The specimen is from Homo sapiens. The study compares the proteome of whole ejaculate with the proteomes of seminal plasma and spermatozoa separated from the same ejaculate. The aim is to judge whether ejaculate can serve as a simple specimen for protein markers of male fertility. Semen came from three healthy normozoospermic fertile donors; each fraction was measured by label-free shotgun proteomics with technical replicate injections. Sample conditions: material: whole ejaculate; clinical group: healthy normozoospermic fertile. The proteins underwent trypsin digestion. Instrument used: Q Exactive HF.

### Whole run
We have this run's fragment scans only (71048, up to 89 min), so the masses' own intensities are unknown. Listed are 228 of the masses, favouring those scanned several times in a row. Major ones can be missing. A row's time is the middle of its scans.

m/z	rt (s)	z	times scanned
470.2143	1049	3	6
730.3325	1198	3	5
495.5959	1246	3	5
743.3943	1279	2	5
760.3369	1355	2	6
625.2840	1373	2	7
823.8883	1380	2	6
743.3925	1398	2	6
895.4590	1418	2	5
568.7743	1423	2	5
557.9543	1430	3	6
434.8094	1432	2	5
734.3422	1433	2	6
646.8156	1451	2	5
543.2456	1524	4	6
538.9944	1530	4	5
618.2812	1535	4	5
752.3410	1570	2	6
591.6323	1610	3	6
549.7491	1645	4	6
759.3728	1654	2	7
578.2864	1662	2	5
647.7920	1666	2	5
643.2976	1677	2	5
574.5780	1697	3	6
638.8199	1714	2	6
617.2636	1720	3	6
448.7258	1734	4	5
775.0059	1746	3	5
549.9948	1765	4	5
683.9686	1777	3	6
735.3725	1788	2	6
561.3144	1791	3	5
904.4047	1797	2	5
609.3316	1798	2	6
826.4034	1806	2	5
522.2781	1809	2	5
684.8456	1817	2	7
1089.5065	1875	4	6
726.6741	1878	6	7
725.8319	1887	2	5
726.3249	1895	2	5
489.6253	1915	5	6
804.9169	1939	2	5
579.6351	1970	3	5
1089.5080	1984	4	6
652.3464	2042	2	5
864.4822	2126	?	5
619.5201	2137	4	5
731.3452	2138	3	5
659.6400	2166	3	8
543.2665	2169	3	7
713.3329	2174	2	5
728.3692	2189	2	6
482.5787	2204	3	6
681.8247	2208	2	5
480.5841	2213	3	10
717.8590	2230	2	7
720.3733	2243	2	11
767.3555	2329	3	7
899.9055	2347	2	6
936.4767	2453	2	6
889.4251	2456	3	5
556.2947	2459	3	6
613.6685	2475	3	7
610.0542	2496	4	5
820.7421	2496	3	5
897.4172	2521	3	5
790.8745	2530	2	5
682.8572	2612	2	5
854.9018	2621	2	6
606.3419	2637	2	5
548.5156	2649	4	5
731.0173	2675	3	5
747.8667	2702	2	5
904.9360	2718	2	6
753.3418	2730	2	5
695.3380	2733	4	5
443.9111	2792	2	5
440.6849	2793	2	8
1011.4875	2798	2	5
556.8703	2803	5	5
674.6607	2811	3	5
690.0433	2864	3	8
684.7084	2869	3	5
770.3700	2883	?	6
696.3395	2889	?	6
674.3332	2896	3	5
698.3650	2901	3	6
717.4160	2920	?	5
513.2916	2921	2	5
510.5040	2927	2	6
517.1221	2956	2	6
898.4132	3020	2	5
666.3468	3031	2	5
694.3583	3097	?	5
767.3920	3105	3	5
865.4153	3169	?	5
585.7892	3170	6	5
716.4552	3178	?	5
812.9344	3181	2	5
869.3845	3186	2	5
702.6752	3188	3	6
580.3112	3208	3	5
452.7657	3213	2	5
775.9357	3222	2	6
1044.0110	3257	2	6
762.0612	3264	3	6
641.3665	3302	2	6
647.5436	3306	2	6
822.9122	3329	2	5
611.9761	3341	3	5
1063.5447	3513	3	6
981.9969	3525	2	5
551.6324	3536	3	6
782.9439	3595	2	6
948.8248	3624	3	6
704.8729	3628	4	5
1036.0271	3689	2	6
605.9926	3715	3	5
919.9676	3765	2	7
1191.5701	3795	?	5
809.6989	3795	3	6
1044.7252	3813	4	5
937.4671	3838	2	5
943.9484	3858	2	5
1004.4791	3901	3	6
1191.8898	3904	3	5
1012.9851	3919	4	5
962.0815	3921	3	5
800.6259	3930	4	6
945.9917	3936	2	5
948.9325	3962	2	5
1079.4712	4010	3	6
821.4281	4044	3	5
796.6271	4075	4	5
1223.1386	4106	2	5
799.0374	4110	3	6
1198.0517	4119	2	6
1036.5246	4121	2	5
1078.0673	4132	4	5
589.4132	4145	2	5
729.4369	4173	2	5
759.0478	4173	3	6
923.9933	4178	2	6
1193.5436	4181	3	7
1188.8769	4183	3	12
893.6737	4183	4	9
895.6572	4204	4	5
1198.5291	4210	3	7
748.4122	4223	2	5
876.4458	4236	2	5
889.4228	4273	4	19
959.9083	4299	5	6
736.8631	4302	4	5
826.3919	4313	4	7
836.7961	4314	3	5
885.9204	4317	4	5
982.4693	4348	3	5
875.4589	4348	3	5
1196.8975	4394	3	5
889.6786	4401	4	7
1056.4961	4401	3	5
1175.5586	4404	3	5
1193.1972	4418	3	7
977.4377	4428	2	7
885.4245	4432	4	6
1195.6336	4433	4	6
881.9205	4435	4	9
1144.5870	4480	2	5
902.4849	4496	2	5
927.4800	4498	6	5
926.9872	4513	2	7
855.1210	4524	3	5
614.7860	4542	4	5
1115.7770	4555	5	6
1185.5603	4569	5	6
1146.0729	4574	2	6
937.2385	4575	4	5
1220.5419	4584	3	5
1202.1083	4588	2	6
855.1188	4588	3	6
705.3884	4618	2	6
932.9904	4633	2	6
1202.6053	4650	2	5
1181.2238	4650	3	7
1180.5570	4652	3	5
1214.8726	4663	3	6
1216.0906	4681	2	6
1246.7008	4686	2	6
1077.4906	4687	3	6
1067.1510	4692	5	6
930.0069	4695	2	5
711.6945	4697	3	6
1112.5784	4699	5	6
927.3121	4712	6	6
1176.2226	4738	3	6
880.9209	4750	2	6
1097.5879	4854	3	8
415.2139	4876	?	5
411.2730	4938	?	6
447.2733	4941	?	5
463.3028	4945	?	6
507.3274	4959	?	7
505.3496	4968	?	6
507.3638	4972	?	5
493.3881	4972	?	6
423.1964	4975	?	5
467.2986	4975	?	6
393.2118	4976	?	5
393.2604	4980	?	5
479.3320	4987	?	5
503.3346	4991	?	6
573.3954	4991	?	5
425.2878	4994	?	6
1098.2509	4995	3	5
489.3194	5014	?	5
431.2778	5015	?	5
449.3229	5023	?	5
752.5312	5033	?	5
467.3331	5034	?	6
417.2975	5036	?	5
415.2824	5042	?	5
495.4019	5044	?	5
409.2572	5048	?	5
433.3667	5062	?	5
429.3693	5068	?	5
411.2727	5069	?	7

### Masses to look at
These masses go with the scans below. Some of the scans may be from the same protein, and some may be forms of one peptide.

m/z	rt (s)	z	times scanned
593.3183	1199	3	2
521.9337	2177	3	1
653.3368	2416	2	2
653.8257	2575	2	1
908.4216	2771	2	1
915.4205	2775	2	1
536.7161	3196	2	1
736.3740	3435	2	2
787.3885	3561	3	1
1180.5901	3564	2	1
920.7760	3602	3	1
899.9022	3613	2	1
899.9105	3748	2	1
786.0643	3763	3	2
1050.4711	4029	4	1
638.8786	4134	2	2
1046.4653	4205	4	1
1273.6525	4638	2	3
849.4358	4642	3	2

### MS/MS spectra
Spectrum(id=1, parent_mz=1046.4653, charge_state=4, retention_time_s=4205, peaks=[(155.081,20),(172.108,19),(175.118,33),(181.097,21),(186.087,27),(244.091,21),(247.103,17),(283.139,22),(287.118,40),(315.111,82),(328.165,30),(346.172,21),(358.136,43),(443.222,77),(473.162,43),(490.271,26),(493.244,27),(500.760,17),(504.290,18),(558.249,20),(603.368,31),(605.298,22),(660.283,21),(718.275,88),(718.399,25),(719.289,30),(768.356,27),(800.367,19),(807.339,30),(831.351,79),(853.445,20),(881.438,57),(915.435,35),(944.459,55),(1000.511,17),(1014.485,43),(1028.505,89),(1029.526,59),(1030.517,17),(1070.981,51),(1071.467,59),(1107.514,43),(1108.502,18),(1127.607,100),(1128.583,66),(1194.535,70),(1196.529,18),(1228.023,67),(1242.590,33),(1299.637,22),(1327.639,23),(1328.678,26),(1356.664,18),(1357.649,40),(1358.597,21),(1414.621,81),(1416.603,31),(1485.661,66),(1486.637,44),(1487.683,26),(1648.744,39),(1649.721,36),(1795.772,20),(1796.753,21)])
Interpretation: IPVGHVDYFVN[Deamidated]GGQDQPGC[Carbamidomethyl]PTFFYAGYSYLIC[Carbamidomethyl]DHMR as its M+1 isotope, 90%
Identified fragments:
m/z 155.081: internal-PG
m/z 175.118: y(1)
m/z 186.087: internal-GQ
m/z 244.091: internal-QD
m/z 283.139: internal-QPG
m/z 315.111: internal-PGC[Carbamidomethyl]
m/z 358.136: internal-N[Deamidated]GGQ
m/z 443.222: y(3)
m/z 493.244: internal-PTFF
m/z 504.290: b(5)
m/z 558.249: y(4)
m/z 603.368: b(6)
m/z 660.283: internal-PGC[Carbamidomethyl]PTF
m/z 718.275: y(5)
m/z 718.399: b(7)
m/z 800.367: b(15)^2
m/z 831.351: y(6)
m/z 881.438: b(8)
m/z 944.459: y(7)
m/z 1028.505: b(9)
m/z 1070.981: y(17)^2
m/z 1107.514: y(8)
m/z 1127.607: b(10)
m/z 1194.535: y(9)
m/z 1228.023: y(20)^2
m/z 1299.637: b(12)
m/z 1356.664: b(13)
m/z 1414.621: y(11)
m/z 1485.661: y(12)
m/z 1648.744: y(13)
m/z 1795.772: y(14)

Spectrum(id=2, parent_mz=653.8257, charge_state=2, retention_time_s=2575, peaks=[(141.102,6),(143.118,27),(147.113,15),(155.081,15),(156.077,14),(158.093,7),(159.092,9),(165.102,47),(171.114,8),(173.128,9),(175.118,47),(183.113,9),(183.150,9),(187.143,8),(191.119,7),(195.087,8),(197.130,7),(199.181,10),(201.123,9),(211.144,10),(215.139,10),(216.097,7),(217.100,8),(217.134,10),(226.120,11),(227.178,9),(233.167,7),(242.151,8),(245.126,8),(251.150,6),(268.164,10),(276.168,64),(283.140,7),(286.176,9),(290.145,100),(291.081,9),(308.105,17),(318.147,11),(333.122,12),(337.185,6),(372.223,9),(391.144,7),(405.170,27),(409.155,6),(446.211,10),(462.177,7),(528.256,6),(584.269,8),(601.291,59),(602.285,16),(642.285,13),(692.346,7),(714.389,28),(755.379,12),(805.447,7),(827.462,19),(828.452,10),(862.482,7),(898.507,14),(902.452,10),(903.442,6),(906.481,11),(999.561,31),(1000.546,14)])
Interpretation: FC[Carbamidomethyl]TALLPVN[Deamidated]DR, 99%
Identified fragments:
m/z 158.093: y(1)-17
m/z 175.118: y(1)
m/z 268.164: internal-TAL-18
m/z 286.176: internal-TAL
m/z 290.145: y(2)
m/z 308.105: b(2)
m/z 333.122: internal-C[Carbamidomethyl]TA
m/z 391.144: b(3)-18
m/z 405.170: y(3)
m/z 409.155: b(3)
m/z 462.177: b(4)-18
m/z 584.269: y(5)-17
m/z 601.291: y(5)
m/z 714.389: y(6)
m/z 827.462: y(7)
m/z 898.507: y(8)
m/z 999.561: y(9)

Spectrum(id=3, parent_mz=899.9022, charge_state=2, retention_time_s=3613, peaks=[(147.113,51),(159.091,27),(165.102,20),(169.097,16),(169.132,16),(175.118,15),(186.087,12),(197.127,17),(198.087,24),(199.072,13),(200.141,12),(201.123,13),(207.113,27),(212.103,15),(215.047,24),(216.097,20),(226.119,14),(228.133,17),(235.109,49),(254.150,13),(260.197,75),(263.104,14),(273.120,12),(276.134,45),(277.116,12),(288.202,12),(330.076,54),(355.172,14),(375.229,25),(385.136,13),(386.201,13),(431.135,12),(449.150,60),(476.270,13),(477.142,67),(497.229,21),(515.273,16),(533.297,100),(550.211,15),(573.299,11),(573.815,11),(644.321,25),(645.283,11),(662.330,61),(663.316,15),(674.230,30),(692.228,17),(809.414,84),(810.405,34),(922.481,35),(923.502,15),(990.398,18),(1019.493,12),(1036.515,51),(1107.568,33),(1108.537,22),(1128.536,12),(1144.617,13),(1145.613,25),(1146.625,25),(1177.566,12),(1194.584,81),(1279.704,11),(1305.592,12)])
Interpretation: C[Pyro-carbamidomethyl]ADFQSANLFEGTDLK, 75%; or anything else, 25%
Identified fragments:
m/z 147.113: y(1)
m/z 186.087: internal-AN
m/z 198.087: internal-QS-18
m/z 200.141: internal-NL-28
m/z 215.047: b(2)
m/z 216.097: internal-QS
m/z 228.133: internal-NL
m/z 235.109: internal-DF-28
m/z 260.197: y(2)
m/z 263.104: internal-DF
m/z 273.120: internal-SAN
m/z 276.134: internal-FQ
m/z 277.116: internal-FE
m/z 330.076: b(3)
m/z 375.229: y(3)
m/z 386.201: internal-SANL
m/z 449.150: a(4)
m/z 476.270: y(4)
m/z 477.142: b(4)
m/z 515.273: y(5)-18
m/z 533.297: y(5)
m/z 644.321: y(6)-18
m/z 662.330: y(6)
m/z 674.230: b(6)-18
m/z 692.228: b(6)
m/z 809.414: y(7)
m/z 922.481: y(8)
m/z 990.398: b(9)
m/z 1019.493: y(9)-17
m/z 1036.515: y(9)
m/z 1107.568: y(10)
m/z 1177.566: y(11)-17
m/z 1194.584: y(11)

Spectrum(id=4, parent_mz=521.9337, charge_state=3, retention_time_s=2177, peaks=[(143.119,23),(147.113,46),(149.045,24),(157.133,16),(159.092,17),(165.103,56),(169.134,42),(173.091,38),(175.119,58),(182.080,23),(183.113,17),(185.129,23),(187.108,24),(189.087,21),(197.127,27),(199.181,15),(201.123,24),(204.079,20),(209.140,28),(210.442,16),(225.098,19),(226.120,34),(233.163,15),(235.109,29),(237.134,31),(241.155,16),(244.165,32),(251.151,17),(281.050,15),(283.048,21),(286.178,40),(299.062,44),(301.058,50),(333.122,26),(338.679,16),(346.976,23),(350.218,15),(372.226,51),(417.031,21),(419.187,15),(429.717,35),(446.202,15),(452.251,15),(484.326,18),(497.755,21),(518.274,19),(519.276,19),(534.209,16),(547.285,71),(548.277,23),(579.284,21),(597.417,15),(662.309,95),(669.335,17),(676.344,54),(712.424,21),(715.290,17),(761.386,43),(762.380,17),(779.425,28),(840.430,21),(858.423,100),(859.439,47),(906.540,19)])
Relative to scan 2, this peptide measures about 257.14 Da heavier. Shifted by that mass: scan 2's y(2) to 547.285 (y(4) here), y(3) to 662.309 (y(5) here), y(5) to 858.423 (y(7) here).
Interpretation: FC[Carbamidomethyl]TALLPVN[Deamidated]DREK, 70%; or anything else, 30%
Identified fragments:
m/z 147.113: y(1)
m/z 286.178: internal-TAL
m/z 333.122: internal-C[Carbamidomethyl]TA
m/z 429.717: y(7)^2
m/z 547.285: y(4)
m/z 662.309: y(5)
m/z 761.386: y(6)
m/z 840.430: y(7)-18
m/z 858.423: y(7)

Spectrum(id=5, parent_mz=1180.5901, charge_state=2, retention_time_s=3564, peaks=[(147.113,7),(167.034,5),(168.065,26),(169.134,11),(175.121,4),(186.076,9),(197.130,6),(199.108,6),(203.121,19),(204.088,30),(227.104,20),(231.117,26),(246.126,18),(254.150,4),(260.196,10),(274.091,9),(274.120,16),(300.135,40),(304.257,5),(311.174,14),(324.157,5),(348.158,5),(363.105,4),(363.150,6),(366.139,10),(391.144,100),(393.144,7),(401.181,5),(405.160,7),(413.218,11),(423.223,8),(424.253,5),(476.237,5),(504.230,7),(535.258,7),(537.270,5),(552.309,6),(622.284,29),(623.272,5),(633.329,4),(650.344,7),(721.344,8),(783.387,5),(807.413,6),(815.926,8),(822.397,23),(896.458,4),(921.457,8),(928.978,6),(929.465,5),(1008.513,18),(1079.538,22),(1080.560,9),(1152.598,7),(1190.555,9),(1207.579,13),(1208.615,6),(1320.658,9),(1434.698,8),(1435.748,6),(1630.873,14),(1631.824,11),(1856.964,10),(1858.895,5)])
Interpretation: MVC[Carbamidomethyl]LPEPVNLQASVTVSC[Carbamidomethyl]DLK, 99%
Identified fragments:
m/z 147.113: y(1)
m/z 169.134: internal-PV-28
m/z 197.130: internal-PV
m/z 199.108: internal-PE-28
m/z 203.121: a(2)
m/z 227.104: internal-PE
m/z 231.117: b(2)
m/z 246.126: internal-C[Carbamidomethyl]L-28
m/z 260.196: y(2)
m/z 274.120: internal-C[Carbamidomethyl]L
m/z 311.174: internal-PVN
m/z 324.157: internal-PEP
m/z 363.150: a(3)
m/z 391.144: b(3)
m/z 423.223: internal-PEPV
m/z 424.253: internal-PVNL
m/z 476.237: a(4)
m/z 504.230: b(4)
m/z 535.258: y(4)
m/z 552.309: internal-PVNLQ
m/z 622.284: y(5)
m/z 721.344: y(6)
m/z 807.413: y(15)-17^2
m/z 815.926: y(15)^2
m/z 822.397: y(7)
m/z 921.457: y(8)
m/z 928.978: y(17)^2
m/z 1008.513: y(9)
m/z 1079.538: y(10)
m/z 1190.555: y(11)-17
m/z 1207.579: y(11)
m/z 1320.658: y(12)
m/z 1434.698: y(13)
m/z 1630.873: y(15)
m/z 1856.964: y(17)

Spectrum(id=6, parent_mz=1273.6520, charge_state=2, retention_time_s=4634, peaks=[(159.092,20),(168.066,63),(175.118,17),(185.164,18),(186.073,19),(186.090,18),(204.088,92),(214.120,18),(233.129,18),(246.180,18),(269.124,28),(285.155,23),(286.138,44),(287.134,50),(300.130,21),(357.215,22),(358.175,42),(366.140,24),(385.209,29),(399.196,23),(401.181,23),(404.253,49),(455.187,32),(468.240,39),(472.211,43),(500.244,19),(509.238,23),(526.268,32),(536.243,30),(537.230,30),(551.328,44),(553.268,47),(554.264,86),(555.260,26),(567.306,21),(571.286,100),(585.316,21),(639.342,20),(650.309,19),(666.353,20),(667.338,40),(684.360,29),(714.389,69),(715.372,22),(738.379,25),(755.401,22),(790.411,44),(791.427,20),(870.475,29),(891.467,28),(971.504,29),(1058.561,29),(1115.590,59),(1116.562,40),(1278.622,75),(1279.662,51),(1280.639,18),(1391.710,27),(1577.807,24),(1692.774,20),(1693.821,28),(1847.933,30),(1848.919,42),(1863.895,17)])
Interpretation: ATNANVIAVDWIYGSTGVYFSAVK, 99%
Identified fragments:
m/z 159.092: Imm-W
m/z 186.090: internal-NA
m/z 214.120: internal-NV
m/z 246.180: y(2)
m/z 269.124: b(3)-18
m/z 285.155: internal-ANV
m/z 287.134: b(3)
m/z 300.130: internal-NAN
m/z 358.175: b(4)
m/z 401.181: internal-VDW
m/z 404.253: y(4)
m/z 455.187: b(5)-17
m/z 472.211: b(5)
m/z 551.328: y(5)
m/z 553.268: b(6)-18
m/z 554.264: b(6)-17
m/z 571.286: b(6)
m/z 666.353: b(7)-18
m/z 667.338: b(7)-17
m/z 684.360: b(7)
m/z 714.389: y(6)
m/z 738.379: b(8)-17
m/z 755.401: b(8)
m/z 870.475: y(8)
m/z 971.504: y(9)
m/z 1058.561: y(10)
m/z 1115.590: y(11)
m/z 1278.622: y(12)
m/z 1391.710: y(13)
m/z 1577.807: y(14)

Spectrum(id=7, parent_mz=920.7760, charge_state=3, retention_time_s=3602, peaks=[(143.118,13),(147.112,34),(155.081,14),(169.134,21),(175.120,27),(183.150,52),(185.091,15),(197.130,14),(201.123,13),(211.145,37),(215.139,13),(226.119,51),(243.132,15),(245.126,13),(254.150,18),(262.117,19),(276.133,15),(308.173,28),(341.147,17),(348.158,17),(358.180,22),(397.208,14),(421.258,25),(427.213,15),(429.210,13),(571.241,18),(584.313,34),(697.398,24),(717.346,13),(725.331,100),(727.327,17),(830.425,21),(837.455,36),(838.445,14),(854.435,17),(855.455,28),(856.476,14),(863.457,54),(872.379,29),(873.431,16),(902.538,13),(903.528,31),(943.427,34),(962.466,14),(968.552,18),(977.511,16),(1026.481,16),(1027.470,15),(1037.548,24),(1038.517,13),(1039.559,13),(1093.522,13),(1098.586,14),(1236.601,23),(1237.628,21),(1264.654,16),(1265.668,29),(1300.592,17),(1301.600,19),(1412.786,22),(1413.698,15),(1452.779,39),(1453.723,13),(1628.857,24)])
Interpretation: AVHLYISALENSC[Carbamidomethyl]PLM[Oxidation]AFPC[Carbamidomethyl]ASYK as its M+2 isotope, 85%; or AVHLYISALEN[Deamidated]SC[Carbamidomethyl]PLM[Oxidation]AFPC[Carbamidomethyl]ASYK as its M+1 isotope, 5%
Identified fragments, assuming the first:
m/z 143.118: a(2)
m/z 147.112: y(1)
m/z 308.173: b(3)
m/z 358.180: internal-PLM[Oxidation]
m/z 397.208: y(3)
m/z 421.258: b(4)
m/z 584.313: b(5)
m/z 697.398: b(6)
m/z 725.331: y(6)
m/z 837.455: b(8)-18
m/z 943.427: y(8)
m/z 968.552: b(9)
m/z 1236.601: y(11)-64
m/z 1300.592: y(11)
m/z 1301.600: y(11) M+1

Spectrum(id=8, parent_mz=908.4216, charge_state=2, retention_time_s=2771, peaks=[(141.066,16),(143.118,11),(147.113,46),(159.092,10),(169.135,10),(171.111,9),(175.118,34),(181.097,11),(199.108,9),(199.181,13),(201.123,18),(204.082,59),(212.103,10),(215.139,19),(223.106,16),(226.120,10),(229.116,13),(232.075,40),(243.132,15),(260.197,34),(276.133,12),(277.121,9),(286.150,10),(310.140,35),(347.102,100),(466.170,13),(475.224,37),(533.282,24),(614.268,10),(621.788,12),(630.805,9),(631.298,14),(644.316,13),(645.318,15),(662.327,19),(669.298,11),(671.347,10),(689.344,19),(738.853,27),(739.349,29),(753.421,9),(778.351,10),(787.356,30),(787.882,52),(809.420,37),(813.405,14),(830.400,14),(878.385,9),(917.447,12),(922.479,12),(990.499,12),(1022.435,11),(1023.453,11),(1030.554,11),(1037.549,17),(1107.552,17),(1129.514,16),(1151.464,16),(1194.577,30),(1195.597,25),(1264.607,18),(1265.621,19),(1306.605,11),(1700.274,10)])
Interpretation: C[Carbamidomethyl]ADFQSANLFEGTDLK, 90%
Identified fragments:
m/z 147.113: y(1)
m/z 204.082: a(2)
m/z 232.075: b(2)
m/z 260.197: y(2)
m/z 347.102: b(3)
m/z 533.282: y(5)
m/z 644.316: y(6)-18
m/z 645.318: y(6)-17
m/z 662.327: y(6)
m/z 922.479: y(8)
m/z 1107.552: y(10)
m/z 1194.577: y(11)

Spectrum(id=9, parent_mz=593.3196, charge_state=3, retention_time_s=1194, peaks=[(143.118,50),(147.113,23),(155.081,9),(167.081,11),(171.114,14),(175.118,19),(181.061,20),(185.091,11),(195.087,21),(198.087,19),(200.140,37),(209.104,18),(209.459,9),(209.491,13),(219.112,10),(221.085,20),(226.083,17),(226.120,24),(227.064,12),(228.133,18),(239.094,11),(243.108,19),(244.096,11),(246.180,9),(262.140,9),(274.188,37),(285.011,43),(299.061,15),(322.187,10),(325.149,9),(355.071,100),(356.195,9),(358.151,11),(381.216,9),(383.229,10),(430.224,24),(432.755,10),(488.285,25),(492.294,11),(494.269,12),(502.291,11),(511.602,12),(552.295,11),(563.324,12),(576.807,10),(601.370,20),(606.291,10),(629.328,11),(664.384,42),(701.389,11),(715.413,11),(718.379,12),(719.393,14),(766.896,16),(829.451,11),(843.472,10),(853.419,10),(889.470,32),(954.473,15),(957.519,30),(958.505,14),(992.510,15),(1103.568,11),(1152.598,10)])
Interpretation: GIIAHATPQC[Carbamidomethyl]QINQVK, 99%
Identified fragments:
m/z 143.118: a(2)
m/z 147.113: y(1)
m/z 171.114: b(2)
m/z 246.180: y(2)
m/z 322.187: internal-IAH
m/z 356.195: internal-QIN
m/z 381.216: b(8)^2
m/z 488.285: y(4)
m/z 492.294: b(5)
m/z 563.324: b(6)
m/z 601.370: y(5)
m/z 664.384: b(7)
m/z 766.896: b(14)^2
m/z 889.470: y(7)

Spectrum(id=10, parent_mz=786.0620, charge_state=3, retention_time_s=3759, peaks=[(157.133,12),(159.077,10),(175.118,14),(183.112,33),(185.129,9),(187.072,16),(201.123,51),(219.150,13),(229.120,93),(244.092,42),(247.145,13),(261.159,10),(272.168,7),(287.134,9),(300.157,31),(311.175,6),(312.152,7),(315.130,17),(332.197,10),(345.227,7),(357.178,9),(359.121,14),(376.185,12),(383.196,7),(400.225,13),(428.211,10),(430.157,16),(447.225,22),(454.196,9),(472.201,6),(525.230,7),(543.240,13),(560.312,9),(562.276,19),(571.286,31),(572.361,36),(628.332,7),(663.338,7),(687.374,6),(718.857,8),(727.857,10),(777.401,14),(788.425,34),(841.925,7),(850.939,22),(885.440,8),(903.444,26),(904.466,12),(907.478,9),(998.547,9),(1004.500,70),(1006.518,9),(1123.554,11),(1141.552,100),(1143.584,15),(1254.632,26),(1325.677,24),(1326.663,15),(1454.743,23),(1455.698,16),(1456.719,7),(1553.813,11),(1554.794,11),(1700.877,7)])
Interpretation: LDAGDALFVEAIHTDTDNLGIR, 99%
Identified fragments:
m/z 157.133: internal-AL-28
m/z 159.077: internal-DA-28
m/z 175.118: y(1)
m/z 185.129: internal-AL
m/z 187.072: internal-DA
m/z 201.123: a(2)
m/z 219.150: internal-FV-28
m/z 229.120: b(2)
m/z 244.092: internal-DAG
m/z 247.145: internal-FV
m/z 261.159: internal-LF
m/z 300.157: b(3)
m/z 315.130: internal-AGDA
m/z 332.197: internal-ALF
m/z 345.227: y(3)
m/z 357.178: b(4)
m/z 359.121: internal-DAGD
m/z 376.185: internal-FVE
m/z 447.225: internal-DALF
m/z 454.196: b(5)-18
m/z 472.201: b(5)
m/z 525.230: b(6)-18
m/z 543.240: b(6)
m/z 562.276: y(10)-18^2
m/z 571.286: y(10)^2
m/z 572.361: y(5)
m/z 663.338: y(12)^2
m/z 687.374: y(6)
m/z 718.857: y(13)-18^2
m/z 727.857: y(13)^2
m/z 777.401: y(14)^2
m/z 788.425: y(7)
m/z 841.925: y(15)-18^2
m/z 850.939: y(15)^2
m/z 885.440: y(8)-18
m/z 903.444: y(8)
m/z 907.478: y(16)^2
m/z 1004.500: y(9)
m/z 1123.554: y(10)-18
m/z 1141.552: y(10)
m/z 1254.632: y(11)
m/z 1325.677: y(12)
m/z 1454.743: y(13)
m/z 1553.813: y(14)
m/z 1700.877: y(15)

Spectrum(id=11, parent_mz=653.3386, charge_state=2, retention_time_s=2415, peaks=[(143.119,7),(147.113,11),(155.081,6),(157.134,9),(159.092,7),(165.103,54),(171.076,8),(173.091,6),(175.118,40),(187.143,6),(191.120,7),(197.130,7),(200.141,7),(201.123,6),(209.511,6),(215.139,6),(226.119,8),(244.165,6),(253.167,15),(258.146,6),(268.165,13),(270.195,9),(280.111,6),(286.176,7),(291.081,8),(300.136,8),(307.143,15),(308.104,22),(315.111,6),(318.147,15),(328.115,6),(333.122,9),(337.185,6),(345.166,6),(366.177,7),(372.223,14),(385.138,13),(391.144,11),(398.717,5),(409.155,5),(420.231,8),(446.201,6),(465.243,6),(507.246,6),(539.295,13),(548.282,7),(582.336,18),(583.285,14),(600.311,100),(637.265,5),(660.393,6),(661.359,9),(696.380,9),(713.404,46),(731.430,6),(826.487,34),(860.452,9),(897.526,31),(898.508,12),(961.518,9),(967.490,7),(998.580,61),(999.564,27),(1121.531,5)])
Relative to scan 2, the neutral mass is about 0.97 Da lighter. The peaks in common include that scan's b(2), b(3) and y(1). Shifted by that mass: scan 2's y(5) to 600.311, y(6) to 713.404, y(7) to 826.487, y(8) to 897.526, y(9) to 998.580.
Interpretation: FC[Carbamidomethyl]TALLPVNDR, 99%
Identified fragments:
m/z 155.081: internal-TA-18
m/z 173.091: internal-TA
m/z 175.118: y(1)
m/z 197.130: internal-PV
m/z 280.111: a(2)
m/z 286.176: internal-TAL
m/z 308.104: b(2)
m/z 315.111: internal-C[Carbamidomethyl]TA-18
m/z 333.122: internal-C[Carbamidomethyl]TA
m/z 391.144: b(3)-18
m/z 409.155: b(3)
m/z 583.285: y(5)-17
m/z 600.311: y(5)
m/z 696.380: y(6)-17
m/z 713.404: y(6)
m/z 826.487: y(7)
m/z 897.526: y(8)
m/z 998.580: y(9)

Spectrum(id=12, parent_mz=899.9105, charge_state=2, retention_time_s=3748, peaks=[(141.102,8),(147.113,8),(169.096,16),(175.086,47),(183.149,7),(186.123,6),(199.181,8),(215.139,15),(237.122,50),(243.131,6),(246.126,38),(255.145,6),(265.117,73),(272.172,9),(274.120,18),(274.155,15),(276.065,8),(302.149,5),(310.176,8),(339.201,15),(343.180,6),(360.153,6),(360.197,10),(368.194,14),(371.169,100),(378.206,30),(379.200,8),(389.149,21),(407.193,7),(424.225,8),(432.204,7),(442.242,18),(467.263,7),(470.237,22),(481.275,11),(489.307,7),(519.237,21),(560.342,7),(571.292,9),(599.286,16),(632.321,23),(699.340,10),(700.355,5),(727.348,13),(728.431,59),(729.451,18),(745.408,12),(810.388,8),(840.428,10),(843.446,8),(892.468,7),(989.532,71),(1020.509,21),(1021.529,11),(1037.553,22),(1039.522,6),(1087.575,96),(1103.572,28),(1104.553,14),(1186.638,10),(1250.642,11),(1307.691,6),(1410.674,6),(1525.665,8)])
Interpretation: C[Carbamidomethyl]LDC[Carbamidomethyl]FNPFLLSC[Carbamidomethyl]PR, 99%
Identified fragments:
m/z 246.126: a(2)
m/z 255.145: y(2)-17
m/z 272.172: y(2)
m/z 274.120: b(2)
m/z 389.149: b(3)
m/z 432.204: y(3)
m/z 519.237: y(4)
m/z 632.321: y(5)
m/z 745.408: y(6)
m/z 892.468: y(7)
m/z 989.532: y(8)
m/z 1103.572: y(9)
m/z 1250.642: y(10)
m/z 1410.674: y(11)

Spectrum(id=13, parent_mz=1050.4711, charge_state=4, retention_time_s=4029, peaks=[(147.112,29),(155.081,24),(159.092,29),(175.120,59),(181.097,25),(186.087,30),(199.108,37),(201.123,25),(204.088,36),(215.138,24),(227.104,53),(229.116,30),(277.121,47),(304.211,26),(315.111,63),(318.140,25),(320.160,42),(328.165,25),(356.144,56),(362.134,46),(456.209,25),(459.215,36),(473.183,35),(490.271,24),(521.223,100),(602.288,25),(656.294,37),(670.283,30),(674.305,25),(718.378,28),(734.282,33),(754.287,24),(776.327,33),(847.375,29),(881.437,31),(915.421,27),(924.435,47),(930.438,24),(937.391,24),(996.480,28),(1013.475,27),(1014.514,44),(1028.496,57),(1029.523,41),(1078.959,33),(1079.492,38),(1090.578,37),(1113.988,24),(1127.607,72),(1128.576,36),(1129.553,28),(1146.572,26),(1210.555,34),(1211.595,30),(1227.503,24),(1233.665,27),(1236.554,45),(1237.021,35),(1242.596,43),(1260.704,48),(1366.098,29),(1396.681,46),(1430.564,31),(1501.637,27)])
Interpretation: unknown

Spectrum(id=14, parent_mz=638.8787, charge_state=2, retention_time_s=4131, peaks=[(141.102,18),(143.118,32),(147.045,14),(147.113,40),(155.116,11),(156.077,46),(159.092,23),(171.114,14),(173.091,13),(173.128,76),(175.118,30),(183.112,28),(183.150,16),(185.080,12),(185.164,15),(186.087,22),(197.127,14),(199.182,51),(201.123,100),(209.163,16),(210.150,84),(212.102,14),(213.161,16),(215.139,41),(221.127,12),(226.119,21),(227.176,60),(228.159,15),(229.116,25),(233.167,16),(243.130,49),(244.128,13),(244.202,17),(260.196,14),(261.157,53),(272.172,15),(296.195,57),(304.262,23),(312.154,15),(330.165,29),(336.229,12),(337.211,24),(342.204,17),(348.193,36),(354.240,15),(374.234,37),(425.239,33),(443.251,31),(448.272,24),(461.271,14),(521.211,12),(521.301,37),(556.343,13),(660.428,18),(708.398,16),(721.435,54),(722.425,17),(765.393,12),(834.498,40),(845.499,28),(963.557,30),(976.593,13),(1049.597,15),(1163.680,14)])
Interpretation: LSLEISLFLNK, 99%
Identified fragments:
m/z 147.113: y(1)
m/z 173.128: a(2)
m/z 183.112: b(2)-18
m/z 201.123: b(2)
m/z 244.128: y(2)-17
m/z 261.157: y(2)
m/z 296.195: b(3)-18
m/z 312.154: internal-SLE-18
m/z 330.165: internal-SLE
m/z 348.193: internal-SLF
m/z 374.234: y(3)
m/z 425.239: b(4)-18
m/z 443.251: b(4)
m/z 521.301: y(4)
m/z 556.343: b(5)
m/z 721.435: y(6)
m/z 834.498: y(7)
m/z 963.557: y(8)
m/z 1163.680: y(10)

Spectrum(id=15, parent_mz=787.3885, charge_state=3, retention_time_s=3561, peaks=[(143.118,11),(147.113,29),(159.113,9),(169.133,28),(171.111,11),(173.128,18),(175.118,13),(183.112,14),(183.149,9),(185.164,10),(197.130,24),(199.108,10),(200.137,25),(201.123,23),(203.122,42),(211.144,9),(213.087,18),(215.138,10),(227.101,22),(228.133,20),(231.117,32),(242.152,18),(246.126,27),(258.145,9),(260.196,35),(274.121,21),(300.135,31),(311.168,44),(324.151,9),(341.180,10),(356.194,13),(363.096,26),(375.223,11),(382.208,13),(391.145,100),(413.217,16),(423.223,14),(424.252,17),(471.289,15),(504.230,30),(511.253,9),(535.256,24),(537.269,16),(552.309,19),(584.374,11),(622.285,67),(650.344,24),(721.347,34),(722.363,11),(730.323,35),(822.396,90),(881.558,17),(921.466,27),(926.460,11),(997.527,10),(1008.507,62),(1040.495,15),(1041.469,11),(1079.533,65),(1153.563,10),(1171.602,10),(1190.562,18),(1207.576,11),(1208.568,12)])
Same neutral mass as scan 5, in a different charge state and at about the same time. The peaks in common include that scan's y(4), y(5), y(6), y(7), y(8), y(9), y(10) and y(11).
Interpretation: MVC[Carbamidomethyl]LPEPVNLQASVTVSC[Carbamidomethyl]DLK, 90%
Identified fragments:
m/z 147.113: y(1)
m/z 169.133: internal-PV-28
m/z 173.128: internal-VT-28
m/z 183.112: internal-VT-18
m/z 183.149: internal-LP-28
m/z 197.130: internal-PV
m/z 199.108: internal-PE-28
m/z 200.137: internal-NL-28
m/z 201.123: internal-VT
m/z 203.122: a(2)
m/z 211.144: internal-LP
m/z 227.101: internal-PE
m/z 228.133: internal-NL
m/z 231.117: b(2)
m/z 246.126: internal-C[Carbamidomethyl]L-28
m/z 258.145: internal-ASV
m/z 260.196: y(2)
m/z 274.121: internal-C[Carbamidomethyl]L
m/z 311.168: internal-PVN
m/z 356.194: internal-NLQ
m/z 363.096: internal-SC[Carbamidomethyl]D
m/z 375.223: y(3)
m/z 391.145: b(3)
m/z 423.223: internal-PEPV
m/z 424.252: internal-PVNL
m/z 504.230: b(4)
m/z 535.256: y(4)
m/z 552.309: internal-PVNLQ
m/z 622.285: y(5)
m/z 721.347: y(6)
m/z 730.323: b(6)
m/z 822.396: y(7)
m/z 921.466: y(8)
m/z 926.460: b(8)
m/z 1008.507: y(9)
m/z 1040.495: b(9)
m/z 1079.533: y(10)
m/z 1153.563: b(10)
m/z 1190.562: y(11)-17
m/z 1207.576: y(11)

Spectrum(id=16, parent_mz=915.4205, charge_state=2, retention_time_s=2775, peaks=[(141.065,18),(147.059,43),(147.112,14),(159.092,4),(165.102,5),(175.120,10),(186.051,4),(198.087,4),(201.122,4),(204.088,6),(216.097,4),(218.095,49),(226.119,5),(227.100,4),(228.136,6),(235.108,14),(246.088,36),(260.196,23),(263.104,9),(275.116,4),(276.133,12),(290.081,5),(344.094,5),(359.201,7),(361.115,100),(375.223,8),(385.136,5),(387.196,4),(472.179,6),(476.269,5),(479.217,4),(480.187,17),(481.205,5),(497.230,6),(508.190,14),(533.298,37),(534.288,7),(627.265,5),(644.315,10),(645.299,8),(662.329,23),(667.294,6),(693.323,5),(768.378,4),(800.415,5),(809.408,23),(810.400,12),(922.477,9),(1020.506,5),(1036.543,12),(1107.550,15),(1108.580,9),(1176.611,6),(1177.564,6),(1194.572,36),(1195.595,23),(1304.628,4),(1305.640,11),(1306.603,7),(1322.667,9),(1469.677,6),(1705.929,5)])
Against scan 8, this peptide measures about 14.00 Da heavier. Recurring here: that scan's y(1), y(2), y(6), y(8) and y(10).
Interpretation: C[Propionamide]ADFQSANLFEGTDLK, 75%; or anything else, 25%
Identified fragments:
m/z 147.059: a(1)
m/z 147.112: y(1)
m/z 198.087: internal-QS-18
m/z 216.097: internal-QS
m/z 218.095: a(2)
m/z 235.108: internal-DF-28
m/z 246.088: b(2)
m/z 260.196: y(2)
m/z 263.104: internal-DF
m/z 276.133: internal-FQ
m/z 361.115: b(3)
m/z 375.223: y(3)
m/z 476.269: y(4)
m/z 480.187: a(4)
m/z 508.190: b(4)
m/z 533.298: y(5)
m/z 644.315: y(6)-18
m/z 645.299: y(6)-17
m/z 662.329: y(6)
m/z 809.408: y(7)
m/z 922.477: y(8)
m/z 1036.543: y(9)
m/z 1107.550: y(10)
m/z 1176.611: y(11)-18
m/z 1177.564: y(11)-17
m/z 1304.628: y(12)-18
m/z 1305.640: y(12)-17
m/z 1322.667: y(12)

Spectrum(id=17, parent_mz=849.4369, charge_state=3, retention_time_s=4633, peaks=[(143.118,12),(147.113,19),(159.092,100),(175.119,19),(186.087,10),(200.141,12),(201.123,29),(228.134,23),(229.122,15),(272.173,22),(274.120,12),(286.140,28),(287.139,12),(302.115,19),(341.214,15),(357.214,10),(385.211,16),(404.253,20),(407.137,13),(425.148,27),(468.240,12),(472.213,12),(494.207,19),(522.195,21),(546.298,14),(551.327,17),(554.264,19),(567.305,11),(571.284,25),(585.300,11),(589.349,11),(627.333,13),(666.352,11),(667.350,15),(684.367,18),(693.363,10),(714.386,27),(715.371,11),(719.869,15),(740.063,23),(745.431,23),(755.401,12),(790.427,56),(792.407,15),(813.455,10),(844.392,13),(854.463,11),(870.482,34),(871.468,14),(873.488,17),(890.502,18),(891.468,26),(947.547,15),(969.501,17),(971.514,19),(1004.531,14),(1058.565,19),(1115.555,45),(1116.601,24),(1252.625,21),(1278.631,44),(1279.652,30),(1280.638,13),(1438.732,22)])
Same neutral mass as scan 6, at another charge and at about the same time. The peaks in common include scan 6's b(8), y(4), y(5), y(6), y(8), y(9), y(10) and y(12).
Interpretation: ATNANVIAVDWIYGSTGVYFSAVK, 99%
Identified fragments:
m/z 147.113: y(1)
m/z 159.092: Imm-W
m/z 286.140: internal-AVD
m/z 287.139: b(3)
m/z 404.253: y(4)
m/z 472.213: b(5)
m/z 551.327: y(5)
m/z 554.264: b(6)-17
m/z 571.284: b(6)
m/z 666.352: b(7)-18
m/z 667.350: b(7)-17
m/z 684.367: b(7)
m/z 714.386: y(6)
m/z 755.401: b(8)
m/z 813.455: y(7)
m/z 854.463: b(9)
m/z 870.482: y(8)
m/z 969.501: b(10)
m/z 971.514: y(9)
m/z 1058.565: y(10)
m/z 1115.555: y(11)
m/z 1278.631: y(12)

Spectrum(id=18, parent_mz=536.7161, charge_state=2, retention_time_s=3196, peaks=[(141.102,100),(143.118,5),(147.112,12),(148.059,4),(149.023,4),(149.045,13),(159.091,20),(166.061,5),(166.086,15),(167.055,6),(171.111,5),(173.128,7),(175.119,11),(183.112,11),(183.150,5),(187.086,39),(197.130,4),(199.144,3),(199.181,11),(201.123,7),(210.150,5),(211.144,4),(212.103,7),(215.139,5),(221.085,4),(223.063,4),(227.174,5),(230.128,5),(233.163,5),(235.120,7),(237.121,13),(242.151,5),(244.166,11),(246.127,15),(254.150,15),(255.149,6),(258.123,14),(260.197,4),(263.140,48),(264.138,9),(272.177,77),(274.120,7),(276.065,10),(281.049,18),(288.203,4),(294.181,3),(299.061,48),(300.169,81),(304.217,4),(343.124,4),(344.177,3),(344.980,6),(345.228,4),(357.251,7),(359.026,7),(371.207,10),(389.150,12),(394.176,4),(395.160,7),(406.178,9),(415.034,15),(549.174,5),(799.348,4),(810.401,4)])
Compared with scan 12, this peptide measures about 726.39 Da lighter. Recurring here: that scan's b(2) and b(3). Moved by the same mass: that scan's y(8) to 263.140 (y(2) here).
Interpretation: C[Carbamidomethyl]LDC[Carbamidomethyl]FNPF, 65%; or anything else, 35%
Identified fragments:
m/z 166.086: y(1)
m/z 246.127: a(2)
m/z 263.140: y(2)
m/z 274.120: b(2)
m/z 389.150: b(3)
m/z 549.174: b(4)

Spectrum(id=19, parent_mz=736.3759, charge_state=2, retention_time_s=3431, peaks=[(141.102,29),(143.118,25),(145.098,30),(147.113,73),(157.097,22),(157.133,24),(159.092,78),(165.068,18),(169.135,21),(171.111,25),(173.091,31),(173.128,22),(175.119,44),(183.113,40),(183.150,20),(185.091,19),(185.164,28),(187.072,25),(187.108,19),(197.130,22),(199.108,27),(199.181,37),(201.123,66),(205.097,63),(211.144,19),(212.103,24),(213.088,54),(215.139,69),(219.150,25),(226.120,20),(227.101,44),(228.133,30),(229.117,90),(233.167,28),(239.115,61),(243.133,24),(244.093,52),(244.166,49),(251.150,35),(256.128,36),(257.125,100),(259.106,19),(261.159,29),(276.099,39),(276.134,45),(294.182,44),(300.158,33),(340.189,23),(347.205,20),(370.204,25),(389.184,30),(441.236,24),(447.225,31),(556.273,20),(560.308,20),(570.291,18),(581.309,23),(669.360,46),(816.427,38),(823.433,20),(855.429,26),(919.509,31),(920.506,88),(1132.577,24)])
Compared with scan 10, this peptide measures about 884.43 Da lighter. The peaks in common include scan 10's b(2) and b(3). Moved by the same mass: that scan's y(10) to 257.125 (y(2) here), y(11) to 370.204 (y(3) here).
Interpretation: LDAGDALFVEAIHT, 99%
Identified fragments:
m/z 201.123: a(2)
m/z 229.117: b(2)
m/z 239.115: y(2)-18
m/z 244.093: internal-DAG
m/z 257.125: y(2)
m/z 300.158: b(3)
m/z 370.204: y(3)
m/z 447.225: internal-DALF
m/z 570.291: y(5)
m/z 669.360: y(6)
m/z 816.427: y(7)

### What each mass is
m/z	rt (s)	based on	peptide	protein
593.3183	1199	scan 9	GIIAHATPQC[Carbamidomethyl]QINQVK	PLA1A
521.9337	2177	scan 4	FC[Carbamidomethyl]TALLPVN[Deamidated]DREK (uncertain)	PLA1A, if the peptide is right
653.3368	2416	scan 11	FC[Carbamidomethyl]TALLPVNDR	PLA1A
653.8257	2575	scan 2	FC[Carbamidomethyl]TALLPVN[Deamidated]DR	PLA1A
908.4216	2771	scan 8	C[Carbamidomethyl]ADFQSANLFEGTDLK	PLA1A
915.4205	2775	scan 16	C[Propionamide]ADFQSANLFEGTDLK (uncertain)	PLA1A, if the peptide is right
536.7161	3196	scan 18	C[Carbamidomethyl]LDC[Carbamidomethyl]FNPF (uncertain)	PLA1A, if the peptide is right
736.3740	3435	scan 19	LDAGDALFVEAIHT	PLA1A
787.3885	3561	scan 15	MVC[Carbamidomethyl]LPEPVNLQASVTVSC[Carbamidomethyl]DLK	PLA1A
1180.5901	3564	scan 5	MVC[Carbamidomethyl]LPEPVNLQASVTVSC[Carbamidomethyl]DLK	PLA1A
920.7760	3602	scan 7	AVHLYISALENSC[Carbamidomethyl]PLM[Oxidation]AFPC[Carbamidomethyl]ASYK as its M+2 isotope	PLA1A
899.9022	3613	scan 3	C[Pyro-carbamidomethyl]ADFQSANLFEGTDLK (uncertain)	PLA1A, if the peptide is right
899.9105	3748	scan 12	C[Carbamidomethyl]LDC[Carbamidomethyl]FNPFLLSC[Carbamidomethyl]PR	PLA1A
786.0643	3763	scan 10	LDAGDALFVEAIHTDTDNLGIR	PLA1A
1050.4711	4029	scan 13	no label	-
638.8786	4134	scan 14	LSLEISLFLNK	PLA1A
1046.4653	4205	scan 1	IPVGHVDYFVN[Deamidated]GGQDQPGC[Carbamidomethyl]PTFFYAGYSYLIC[Carbamidomethyl]DHMR as its M+1 isotope	PLA1A
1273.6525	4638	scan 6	ATNANVIAVDWIYGSTGVYFSAVK	PLA1A
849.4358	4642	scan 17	ATNANVIAVDWIYGSTGVYFSAVK	PLA1A

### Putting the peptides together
- Scans 1, 2, 5, 6, 7, 8, 9, 10, 11, 12, 14, 15, 17 and 19: 11 peptides of Phospholipase A1 member A (PLA1A, Q53H76). These scans cover residues 35-50, 111-134, 139-149, 205-286, 293-306, 383-398, 419-429 and 432-452 of its 456 residues. Scans 3, 4, 16 and 18 may belong here too.